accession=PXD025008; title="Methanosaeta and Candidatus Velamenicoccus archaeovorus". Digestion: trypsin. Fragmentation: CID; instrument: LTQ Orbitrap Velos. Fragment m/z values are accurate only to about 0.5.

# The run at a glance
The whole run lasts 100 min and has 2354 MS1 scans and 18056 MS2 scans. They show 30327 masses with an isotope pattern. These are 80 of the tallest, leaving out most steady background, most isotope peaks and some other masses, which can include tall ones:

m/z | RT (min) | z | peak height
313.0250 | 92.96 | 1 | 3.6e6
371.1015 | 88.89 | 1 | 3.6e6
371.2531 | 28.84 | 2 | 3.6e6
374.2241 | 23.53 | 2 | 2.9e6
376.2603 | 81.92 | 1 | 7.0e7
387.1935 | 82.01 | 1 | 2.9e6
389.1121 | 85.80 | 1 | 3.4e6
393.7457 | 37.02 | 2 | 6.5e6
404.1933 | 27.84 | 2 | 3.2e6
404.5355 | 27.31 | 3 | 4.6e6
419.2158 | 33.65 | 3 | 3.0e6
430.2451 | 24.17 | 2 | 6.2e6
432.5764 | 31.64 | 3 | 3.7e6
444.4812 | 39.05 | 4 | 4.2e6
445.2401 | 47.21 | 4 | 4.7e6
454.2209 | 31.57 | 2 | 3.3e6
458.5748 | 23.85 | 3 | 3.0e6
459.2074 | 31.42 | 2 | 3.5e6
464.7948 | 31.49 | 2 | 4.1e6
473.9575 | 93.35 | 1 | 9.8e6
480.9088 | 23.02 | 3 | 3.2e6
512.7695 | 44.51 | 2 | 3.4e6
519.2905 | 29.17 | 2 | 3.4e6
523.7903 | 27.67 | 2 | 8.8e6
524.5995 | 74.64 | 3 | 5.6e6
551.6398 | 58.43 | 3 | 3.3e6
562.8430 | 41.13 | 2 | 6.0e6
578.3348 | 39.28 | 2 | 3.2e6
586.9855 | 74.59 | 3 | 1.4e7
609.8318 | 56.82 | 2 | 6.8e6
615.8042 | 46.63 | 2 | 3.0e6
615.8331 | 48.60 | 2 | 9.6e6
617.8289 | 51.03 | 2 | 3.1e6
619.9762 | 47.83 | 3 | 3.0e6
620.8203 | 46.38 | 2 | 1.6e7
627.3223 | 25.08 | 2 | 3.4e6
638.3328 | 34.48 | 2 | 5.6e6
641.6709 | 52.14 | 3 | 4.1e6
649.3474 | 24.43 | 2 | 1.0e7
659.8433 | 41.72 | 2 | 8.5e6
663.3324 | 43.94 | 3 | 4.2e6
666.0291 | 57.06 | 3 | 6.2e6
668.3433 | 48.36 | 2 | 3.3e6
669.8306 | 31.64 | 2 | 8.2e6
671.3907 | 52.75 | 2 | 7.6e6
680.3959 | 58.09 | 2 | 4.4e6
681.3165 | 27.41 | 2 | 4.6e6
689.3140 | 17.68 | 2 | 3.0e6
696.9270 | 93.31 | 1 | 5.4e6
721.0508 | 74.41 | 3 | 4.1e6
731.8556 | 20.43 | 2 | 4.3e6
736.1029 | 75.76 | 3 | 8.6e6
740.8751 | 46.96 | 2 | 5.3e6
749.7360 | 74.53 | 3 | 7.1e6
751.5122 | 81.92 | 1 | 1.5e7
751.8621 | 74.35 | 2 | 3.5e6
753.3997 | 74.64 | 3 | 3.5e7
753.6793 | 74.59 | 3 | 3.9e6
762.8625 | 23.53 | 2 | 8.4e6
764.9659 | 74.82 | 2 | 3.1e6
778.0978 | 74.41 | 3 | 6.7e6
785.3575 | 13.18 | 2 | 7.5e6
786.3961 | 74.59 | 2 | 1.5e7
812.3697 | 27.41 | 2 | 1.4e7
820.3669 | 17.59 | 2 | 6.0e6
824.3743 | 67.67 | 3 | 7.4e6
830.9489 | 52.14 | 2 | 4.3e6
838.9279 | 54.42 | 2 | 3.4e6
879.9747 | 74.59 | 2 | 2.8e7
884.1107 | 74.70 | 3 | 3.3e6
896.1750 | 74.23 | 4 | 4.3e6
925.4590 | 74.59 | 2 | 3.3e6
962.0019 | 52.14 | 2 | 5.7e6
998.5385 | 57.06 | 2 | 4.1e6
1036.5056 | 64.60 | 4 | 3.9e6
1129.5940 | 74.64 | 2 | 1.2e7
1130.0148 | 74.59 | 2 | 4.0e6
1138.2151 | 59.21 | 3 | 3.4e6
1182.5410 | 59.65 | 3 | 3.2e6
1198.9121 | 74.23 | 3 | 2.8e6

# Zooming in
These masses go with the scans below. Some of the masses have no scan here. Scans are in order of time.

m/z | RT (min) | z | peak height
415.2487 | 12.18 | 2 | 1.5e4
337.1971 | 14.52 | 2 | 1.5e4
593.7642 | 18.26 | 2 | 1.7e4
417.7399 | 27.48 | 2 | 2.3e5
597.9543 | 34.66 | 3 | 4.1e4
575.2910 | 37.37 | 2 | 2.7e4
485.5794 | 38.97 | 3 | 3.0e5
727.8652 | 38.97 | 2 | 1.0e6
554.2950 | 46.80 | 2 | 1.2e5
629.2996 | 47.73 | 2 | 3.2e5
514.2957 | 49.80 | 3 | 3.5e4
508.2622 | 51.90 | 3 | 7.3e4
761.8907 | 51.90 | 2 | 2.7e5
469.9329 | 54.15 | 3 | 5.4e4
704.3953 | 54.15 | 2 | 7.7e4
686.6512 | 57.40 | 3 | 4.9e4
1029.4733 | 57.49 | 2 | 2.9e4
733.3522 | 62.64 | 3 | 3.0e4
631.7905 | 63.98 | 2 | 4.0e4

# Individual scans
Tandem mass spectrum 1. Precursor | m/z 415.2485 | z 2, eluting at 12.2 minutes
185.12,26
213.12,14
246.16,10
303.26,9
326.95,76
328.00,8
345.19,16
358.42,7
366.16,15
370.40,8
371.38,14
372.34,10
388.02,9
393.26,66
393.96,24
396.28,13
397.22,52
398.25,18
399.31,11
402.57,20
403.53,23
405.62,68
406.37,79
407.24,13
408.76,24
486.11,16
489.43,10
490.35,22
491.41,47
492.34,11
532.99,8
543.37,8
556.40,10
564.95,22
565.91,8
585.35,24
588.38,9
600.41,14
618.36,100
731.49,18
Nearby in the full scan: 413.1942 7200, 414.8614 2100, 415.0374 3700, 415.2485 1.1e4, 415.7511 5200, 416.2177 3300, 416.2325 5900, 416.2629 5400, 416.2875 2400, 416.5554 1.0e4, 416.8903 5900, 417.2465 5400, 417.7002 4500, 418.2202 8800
What it could be: not identified

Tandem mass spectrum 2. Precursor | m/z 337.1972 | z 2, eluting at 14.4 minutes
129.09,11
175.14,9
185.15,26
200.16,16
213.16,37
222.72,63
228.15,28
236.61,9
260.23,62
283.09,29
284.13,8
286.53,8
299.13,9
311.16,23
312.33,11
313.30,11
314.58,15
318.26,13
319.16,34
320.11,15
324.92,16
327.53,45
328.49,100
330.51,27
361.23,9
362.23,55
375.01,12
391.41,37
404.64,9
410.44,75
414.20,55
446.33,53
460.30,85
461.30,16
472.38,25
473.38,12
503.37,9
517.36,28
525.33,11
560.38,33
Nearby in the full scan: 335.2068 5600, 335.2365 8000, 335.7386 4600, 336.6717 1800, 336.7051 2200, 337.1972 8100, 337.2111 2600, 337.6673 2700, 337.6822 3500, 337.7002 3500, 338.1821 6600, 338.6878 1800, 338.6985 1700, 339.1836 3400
What it could be: none found

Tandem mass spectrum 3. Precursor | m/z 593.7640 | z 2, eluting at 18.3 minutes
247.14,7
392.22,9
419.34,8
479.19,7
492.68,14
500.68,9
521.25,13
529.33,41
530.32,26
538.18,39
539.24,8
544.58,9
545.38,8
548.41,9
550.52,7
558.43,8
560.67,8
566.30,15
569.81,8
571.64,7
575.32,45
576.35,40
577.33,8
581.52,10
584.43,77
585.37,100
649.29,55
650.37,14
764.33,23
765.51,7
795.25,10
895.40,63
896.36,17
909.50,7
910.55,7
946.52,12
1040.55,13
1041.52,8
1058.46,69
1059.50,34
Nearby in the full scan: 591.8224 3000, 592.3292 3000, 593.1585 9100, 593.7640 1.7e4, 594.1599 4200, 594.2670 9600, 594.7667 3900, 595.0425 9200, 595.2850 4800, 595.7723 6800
What it could be:
- FENM(+15.99)GAQM(+15.99)VK | 0.25
Explained peaks:
m/z 521.25: y4 or b4-NH3
m/z 538.18: b4
m/z 539.24: b4 M+1
m/z 584.43: precursor-H2O^2
m/z 649.29: y6
m/z 650.37: y6 M+1
m/z 1040.55: b9
m/z 1041.52: b9 M+1

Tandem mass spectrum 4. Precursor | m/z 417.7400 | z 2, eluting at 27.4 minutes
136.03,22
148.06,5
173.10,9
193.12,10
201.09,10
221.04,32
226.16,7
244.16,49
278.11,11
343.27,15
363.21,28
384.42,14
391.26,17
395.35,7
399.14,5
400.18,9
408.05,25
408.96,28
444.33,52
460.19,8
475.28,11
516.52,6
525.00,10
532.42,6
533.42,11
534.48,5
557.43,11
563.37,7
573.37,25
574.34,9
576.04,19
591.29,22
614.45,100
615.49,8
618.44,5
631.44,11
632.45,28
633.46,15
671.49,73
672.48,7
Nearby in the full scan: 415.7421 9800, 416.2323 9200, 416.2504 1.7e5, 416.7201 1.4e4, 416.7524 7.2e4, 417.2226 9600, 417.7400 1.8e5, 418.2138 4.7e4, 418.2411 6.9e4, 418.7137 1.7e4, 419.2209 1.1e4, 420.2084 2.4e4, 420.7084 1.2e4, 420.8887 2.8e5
What it could be:
- YGGITVPK | 0.99
Explained peaks:
m/z 193.12: a2
m/z 221.04: b2
m/z 226.16: y2-H2O
m/z 244.16: y2
m/z 278.11: b3
m/z 343.27: y3
m/z 363.21: a4
m/z 391.26: b4
m/z 408.96: precursor-H2O^2
m/z 444.33: y4
m/z 557.43: y5
m/z 563.37: a6
m/z 573.37: b6-H2O
m/z 574.34: b6-H2O M+1
m/z 591.29: b6
m/z 614.45: y6
m/z 615.49: y6 M+1
m/z 671.49: y7
m/z 672.48: y7 M+1

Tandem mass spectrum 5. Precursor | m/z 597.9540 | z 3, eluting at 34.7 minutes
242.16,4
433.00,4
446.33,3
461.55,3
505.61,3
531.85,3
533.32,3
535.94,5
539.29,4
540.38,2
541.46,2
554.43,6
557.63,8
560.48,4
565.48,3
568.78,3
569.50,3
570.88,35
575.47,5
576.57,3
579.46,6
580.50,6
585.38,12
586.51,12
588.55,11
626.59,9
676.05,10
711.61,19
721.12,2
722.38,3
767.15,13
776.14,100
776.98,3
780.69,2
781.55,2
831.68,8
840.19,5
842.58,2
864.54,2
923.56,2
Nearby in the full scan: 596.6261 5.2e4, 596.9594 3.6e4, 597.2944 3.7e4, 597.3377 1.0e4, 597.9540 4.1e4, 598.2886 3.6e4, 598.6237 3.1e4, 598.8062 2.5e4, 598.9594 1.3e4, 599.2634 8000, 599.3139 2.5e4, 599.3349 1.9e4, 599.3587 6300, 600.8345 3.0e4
What it could be:
- LQEAVDREEFEEAAR | 0.99
Explained peaks:
m/z 242.16: b2
m/z 446.33: y4
m/z 535.94: b9^2
m/z 541.46: b5
m/z 568.78: y9^2
m/z 575.47: y5
m/z 626.59: y10^2
m/z 676.05: y11^2
m/z 711.61: y12^2
m/z 722.38: y6
m/z 767.15: y13-H2O^2
m/z 776.14: y13^2
m/z 840.19: y14^2

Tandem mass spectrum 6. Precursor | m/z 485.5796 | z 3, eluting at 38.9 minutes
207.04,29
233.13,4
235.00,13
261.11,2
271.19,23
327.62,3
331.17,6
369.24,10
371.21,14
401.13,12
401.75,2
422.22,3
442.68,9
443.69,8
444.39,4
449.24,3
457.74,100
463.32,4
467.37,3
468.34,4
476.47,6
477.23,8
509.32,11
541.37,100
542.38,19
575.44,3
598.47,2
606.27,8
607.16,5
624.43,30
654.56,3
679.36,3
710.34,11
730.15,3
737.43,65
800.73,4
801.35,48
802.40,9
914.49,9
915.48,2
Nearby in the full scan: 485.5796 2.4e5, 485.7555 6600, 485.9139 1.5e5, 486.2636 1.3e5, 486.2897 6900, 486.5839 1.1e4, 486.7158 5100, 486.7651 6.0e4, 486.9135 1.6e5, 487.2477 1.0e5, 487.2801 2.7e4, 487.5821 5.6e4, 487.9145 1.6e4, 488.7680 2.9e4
What it could be:
- NQDDEQAIPLGVR | 0.99
Explained peaks:
m/z 271.19: y5^2
m/z 331.17: y3
m/z 401.13: b7^2
m/z 444.39: y4
m/z 457.74: b8^2
m/z 541.37: y5
m/z 542.38: y5 M+1
m/z 654.56: y6
m/z 730.15: b6
m/z 801.35: b7
m/z 802.40: b7 M+1
m/z 914.49: b8
m/z 915.48: b8 M+1

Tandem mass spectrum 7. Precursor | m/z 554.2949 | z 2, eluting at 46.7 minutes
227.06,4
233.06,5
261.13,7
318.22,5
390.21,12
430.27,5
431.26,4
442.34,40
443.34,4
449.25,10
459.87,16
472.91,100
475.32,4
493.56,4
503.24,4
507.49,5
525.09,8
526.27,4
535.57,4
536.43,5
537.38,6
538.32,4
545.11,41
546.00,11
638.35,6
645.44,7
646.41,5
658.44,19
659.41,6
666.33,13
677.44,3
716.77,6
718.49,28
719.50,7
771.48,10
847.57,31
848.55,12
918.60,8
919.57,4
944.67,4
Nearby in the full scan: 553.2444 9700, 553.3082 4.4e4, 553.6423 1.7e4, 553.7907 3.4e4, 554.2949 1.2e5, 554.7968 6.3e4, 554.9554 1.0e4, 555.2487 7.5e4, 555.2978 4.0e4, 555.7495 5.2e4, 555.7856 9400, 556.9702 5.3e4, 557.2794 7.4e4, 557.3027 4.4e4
What it could be:
- YPEYLPGIR | 0.85
Explained peaks:
m/z 261.13: b2
m/z 390.21: b3
m/z 442.34: y4
m/z 443.34: y4 M+1
m/z 472.91: y8^2
m/z 537.38: y5-H2O
m/z 545.11: precursor-H2O^2
m/z 638.35: a5
m/z 666.33: b5
m/z 718.49: y6
m/z 719.50: y6 M+1
m/z 847.57: y7
m/z 848.55: y7 M+1
m/z 944.67: y8

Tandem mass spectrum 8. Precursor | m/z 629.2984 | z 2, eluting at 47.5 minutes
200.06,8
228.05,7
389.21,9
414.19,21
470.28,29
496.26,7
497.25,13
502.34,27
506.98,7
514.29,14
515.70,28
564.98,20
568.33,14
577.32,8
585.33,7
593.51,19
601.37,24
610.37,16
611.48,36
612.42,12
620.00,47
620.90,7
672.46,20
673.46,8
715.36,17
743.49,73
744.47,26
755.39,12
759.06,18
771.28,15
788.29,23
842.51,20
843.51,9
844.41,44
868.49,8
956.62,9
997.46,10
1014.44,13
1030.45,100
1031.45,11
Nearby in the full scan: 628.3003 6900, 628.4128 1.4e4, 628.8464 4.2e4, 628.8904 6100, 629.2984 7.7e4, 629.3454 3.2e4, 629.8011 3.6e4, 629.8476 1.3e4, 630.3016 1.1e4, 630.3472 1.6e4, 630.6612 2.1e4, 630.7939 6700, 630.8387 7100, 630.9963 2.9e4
What it could be:
- NLWENMPEPK | 0.99
Explained peaks:
m/z 200.06: a2
m/z 228.05: b2
m/z 414.19: b3
m/z 470.28: y4
m/z 506.98: y8-H2O^2
m/z 515.70: y8^2
m/z 601.37: y5
m/z 620.00: precursor-H2O^2
m/z 715.36: y6
m/z 771.28: b6-NH3
m/z 788.29: b6
m/z 844.41: y7
m/z 997.46: b8-NH3
m/z 1014.44: b8
m/z 1030.45: y8
m/z 1031.45: y8 M+1

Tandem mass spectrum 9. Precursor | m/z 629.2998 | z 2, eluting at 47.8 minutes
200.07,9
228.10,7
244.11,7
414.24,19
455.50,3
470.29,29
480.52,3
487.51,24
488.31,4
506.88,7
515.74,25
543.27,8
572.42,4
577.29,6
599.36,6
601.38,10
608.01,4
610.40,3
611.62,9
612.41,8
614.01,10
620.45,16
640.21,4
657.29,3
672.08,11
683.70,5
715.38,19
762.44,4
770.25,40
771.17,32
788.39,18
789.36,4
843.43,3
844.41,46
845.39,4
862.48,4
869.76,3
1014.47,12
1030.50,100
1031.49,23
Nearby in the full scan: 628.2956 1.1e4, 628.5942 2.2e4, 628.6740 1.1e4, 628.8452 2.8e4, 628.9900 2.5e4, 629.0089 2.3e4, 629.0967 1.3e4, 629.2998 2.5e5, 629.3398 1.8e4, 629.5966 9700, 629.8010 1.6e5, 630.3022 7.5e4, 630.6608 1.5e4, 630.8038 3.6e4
Same precursor as scan 8 and at about the same time. Shared peaks include scan 8's b6, b8, y4, y5, y6, y7, y8 and y8^2.
What it could be:
- NLWENMPEPK | 0.99
Explained peaks:
m/z 200.07: a2
m/z 228.10: b2
m/z 244.11: y2
m/z 414.24: b3
m/z 470.29: y4
m/z 506.88: y8-H2O^2
m/z 515.74: y8^2
m/z 543.27: b4
m/z 572.42: y9^2
m/z 601.38: y5
m/z 620.45: precursor-H2O^2
m/z 640.21: b5-NH3
m/z 657.29: b5
m/z 715.38: y6
m/z 788.39: b6
m/z 789.36: b6 M+1
m/z 844.41: y7
m/z 845.39: y7 M+1
m/z 1014.47: b8
m/z 1030.50: y8
m/z 1031.49: y8 M+1

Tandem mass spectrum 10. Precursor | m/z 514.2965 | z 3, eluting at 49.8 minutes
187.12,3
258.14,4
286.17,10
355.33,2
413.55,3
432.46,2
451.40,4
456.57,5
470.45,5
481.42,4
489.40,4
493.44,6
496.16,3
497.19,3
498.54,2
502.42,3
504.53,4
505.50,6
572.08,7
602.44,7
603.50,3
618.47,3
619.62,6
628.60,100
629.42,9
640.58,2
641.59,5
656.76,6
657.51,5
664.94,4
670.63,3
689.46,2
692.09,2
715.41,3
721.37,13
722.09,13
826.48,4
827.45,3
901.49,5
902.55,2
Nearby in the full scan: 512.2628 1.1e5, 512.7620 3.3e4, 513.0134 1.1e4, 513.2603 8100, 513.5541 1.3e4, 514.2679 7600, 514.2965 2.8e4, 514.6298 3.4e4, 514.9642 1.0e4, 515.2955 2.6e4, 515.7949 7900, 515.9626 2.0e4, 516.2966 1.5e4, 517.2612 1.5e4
What it could be:
- VWLKIPDAEAATVK | 0.99
Explained peaks:
m/z 258.14: a2
m/z 286.17: b2
m/z 451.40: y9^2
m/z 489.40: y5
m/z 572.08: y11^2
m/z 618.47: y6
m/z 628.60: y12^2
m/z 640.58: b5
m/z 689.46: y7
m/z 721.37: y13^2
m/z 901.49: y9
m/z 902.55: y9 M+1

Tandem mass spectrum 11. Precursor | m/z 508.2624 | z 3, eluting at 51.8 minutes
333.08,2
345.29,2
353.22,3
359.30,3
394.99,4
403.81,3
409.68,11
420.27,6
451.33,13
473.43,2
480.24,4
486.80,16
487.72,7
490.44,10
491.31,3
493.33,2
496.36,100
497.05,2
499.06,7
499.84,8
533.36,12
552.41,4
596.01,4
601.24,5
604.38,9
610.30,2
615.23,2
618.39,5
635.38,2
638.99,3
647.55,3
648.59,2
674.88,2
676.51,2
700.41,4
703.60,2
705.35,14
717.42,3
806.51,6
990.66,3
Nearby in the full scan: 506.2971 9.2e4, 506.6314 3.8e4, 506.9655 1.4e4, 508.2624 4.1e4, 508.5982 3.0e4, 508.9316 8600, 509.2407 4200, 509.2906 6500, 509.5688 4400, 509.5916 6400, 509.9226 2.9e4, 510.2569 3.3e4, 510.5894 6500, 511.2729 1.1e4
What it could be:
- VGEFANVTTALSDAK | 0.99
Explained peaks:
m/z 353.22: y7^2
m/z 359.30: b7^2
m/z 403.81: y8^2
m/z 409.68: b8^2
m/z 420.27: y4
m/z 451.33: b9-H2O^2
m/z 486.80: b10-H2O^2
m/z 533.36: y5
m/z 552.41: b11^2
m/z 596.01: b12^2
m/z 604.38: y6
m/z 618.39: b6
m/z 700.41: b7-NH3
m/z 705.35: y7
m/z 717.42: b7
m/z 806.51: y8
m/z 990.66: b10

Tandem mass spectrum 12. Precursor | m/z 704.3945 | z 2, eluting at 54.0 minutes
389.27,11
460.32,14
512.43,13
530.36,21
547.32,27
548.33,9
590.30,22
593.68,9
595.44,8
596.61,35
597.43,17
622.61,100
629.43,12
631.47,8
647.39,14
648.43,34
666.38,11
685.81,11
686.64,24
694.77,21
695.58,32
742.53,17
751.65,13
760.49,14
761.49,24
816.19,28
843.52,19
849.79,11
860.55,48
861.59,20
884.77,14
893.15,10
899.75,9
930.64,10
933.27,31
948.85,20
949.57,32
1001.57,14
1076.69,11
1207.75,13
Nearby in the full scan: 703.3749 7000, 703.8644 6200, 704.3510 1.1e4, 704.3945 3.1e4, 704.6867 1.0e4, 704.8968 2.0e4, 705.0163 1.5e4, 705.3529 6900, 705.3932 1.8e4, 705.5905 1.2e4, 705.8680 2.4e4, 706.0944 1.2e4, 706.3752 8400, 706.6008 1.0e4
What it could be:
- TVFTVVLTSAGANK | 0.99
Explained peaks:
m/z 389.27: y4
m/z 460.32: y5
m/z 530.36: b5-H2O or y6-NH3
m/z 547.32: y6
m/z 548.33: b5
m/z 629.43: b6-H2O
m/z 647.39: b6
m/z 648.43: y7
m/z 695.58: precursor-H2O^2
m/z 742.53: b7-H2O
m/z 760.49: b7
m/z 761.49: y8
m/z 843.52: b8-H2O or y9-NH3
m/z 860.55: y9
m/z 930.64: b9-H2O
m/z 1001.57: b10-H2O
m/z 1076.69: b11
m/z 1207.75: y12

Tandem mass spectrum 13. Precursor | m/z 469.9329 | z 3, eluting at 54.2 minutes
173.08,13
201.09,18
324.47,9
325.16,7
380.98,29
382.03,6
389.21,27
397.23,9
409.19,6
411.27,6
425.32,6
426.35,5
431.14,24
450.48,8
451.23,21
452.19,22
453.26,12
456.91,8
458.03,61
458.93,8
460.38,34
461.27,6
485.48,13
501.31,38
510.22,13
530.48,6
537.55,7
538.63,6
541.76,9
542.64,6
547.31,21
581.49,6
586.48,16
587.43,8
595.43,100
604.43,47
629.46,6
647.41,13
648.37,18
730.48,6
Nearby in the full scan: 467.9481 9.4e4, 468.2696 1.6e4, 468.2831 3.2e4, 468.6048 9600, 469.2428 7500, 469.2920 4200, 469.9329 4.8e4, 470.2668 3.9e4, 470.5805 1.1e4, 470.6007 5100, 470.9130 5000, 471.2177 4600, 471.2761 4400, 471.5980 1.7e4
The same neutral mass as scan 12, at another charge and at about the same time. The peaks in common include scan 12's b6, y4, y5, y6 and y7.
What it could be:
- TVFTVVLTSAGANK | 0.99
Explained peaks:
m/z 173.08: a2
m/z 201.09: b2
m/z 325.16: y7^2
m/z 380.98: b7^2
m/z 389.21: y4
m/z 460.38: y5
m/z 461.27: y5 M+1
m/z 501.31: b10-H2O^2
m/z 510.22: b10^2
m/z 547.31: y6
m/z 595.43: y12-H2O^2
m/z 604.43: y12^2
m/z 629.46: b6-H2O
m/z 647.41: b6
m/z 648.37: y7

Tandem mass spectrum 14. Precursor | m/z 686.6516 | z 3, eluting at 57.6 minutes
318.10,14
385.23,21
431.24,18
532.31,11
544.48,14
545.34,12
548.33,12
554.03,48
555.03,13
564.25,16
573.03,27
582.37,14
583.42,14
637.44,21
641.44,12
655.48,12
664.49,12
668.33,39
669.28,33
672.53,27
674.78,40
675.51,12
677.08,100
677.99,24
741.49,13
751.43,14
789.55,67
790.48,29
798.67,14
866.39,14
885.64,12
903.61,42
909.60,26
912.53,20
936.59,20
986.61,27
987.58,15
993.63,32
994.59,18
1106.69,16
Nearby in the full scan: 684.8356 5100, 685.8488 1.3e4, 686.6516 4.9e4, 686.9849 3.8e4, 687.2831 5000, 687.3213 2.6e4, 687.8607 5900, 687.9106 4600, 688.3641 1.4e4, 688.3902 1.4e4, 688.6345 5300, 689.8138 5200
What it could be:
- SFNIDSLSVGATDNPDYSR | 0.98
Explained peaks:
m/z 548.33: y10^2
m/z 637.44: y5
m/z 641.44: y12^2
m/z 664.49: b6
m/z 741.49: y14^2
m/z 751.43: y6
m/z 798.67: y15^2
m/z 866.39: y7
m/z 903.61: y17-H2O^2
m/z 912.53: y17^2

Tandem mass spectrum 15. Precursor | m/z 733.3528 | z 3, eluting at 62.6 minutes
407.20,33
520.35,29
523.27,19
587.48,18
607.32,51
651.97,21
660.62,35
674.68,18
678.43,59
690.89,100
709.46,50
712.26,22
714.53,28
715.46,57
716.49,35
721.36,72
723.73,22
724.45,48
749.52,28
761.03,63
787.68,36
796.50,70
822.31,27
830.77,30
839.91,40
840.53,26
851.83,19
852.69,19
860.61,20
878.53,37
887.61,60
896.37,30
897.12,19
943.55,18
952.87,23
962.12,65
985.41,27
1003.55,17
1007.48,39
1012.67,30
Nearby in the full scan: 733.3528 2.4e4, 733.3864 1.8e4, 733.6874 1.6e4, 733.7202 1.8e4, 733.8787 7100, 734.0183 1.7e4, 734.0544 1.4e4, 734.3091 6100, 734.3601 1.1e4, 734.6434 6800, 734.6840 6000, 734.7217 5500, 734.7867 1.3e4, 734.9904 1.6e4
What it could be:
- NLHEIGPDDSIEEAASIMTR | 0.99
Explained peaks:
m/z 407.20: y3
m/z 520.35: y4
m/z 587.48: b11-H2O^2
m/z 607.32: y5 or b5
m/z 651.97: b12-H2O^2 or y18-H2O^3
m/z 660.62: b12^2
m/z 678.43: y6
m/z 749.52: y7
m/z 761.03: b14^2
m/z 796.50: y15^2 or b15^2
m/z 839.91: b16^2
m/z 878.53: y8
m/z 896.37: b17^2
m/z 962.12: b18^2
m/z 1003.55: b19-H2O^2
m/z 1007.48: y9
m/z 1012.67: b19^2

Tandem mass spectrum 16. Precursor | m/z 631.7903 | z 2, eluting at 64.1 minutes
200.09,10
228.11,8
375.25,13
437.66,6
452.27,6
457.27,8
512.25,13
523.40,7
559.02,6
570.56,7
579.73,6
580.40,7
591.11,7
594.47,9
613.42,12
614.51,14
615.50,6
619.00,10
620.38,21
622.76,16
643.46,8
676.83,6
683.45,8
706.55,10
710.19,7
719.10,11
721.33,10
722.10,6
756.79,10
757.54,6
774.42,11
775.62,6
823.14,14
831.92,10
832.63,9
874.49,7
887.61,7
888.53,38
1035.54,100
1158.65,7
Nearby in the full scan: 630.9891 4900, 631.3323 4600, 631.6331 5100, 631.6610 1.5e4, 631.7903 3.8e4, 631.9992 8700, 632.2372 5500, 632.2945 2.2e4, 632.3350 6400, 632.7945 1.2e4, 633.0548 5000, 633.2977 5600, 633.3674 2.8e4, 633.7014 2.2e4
What it could be:
- NLFNMMYMAK | 0.99
Explained peaks:
m/z 200.09: a2 or y2-H2O
m/z 228.11: b2
m/z 375.25: b3
m/z 512.25: y4
m/z 620.38: b5
m/z 622.76: precursor-H2O^2
m/z 643.46: y5
m/z 774.42: y6
m/z 775.62: y6 M+1
m/z 888.53: y7
m/z 1035.54: y8

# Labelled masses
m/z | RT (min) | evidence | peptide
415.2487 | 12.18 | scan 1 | unassigned
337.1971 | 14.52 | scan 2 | unassigned
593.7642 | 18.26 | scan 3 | FENM(+15.99)GAQM(+15.99)VK (only a guess)
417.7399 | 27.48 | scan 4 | YGGITVPK
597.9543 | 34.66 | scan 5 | LQEAVDREEFEEAAR
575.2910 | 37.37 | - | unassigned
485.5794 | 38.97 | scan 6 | NQDDEQAIPLGVR
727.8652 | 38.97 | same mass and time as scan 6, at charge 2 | NQDDEQAIPLGVR
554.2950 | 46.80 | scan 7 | YPEYLPGIR
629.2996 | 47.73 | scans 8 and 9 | NLWENMPEPK
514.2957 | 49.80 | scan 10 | VWLKIPDAEAATVK
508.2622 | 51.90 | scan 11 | VGEFANVTTALSDAK
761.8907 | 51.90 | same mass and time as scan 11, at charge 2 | VGEFANVTTALSDAK
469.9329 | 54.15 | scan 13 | TVFTVVLTSAGANK
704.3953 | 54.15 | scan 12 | TVFTVVLTSAGANK
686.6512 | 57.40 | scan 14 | SFNIDSLSVGATDNPDYSR
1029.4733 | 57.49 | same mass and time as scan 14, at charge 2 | SFNIDSLSVGATDNPDYSR
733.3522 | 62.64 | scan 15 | NLHEIGPDDSIEEAASIMTR
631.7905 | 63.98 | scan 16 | NLFNMMYMAK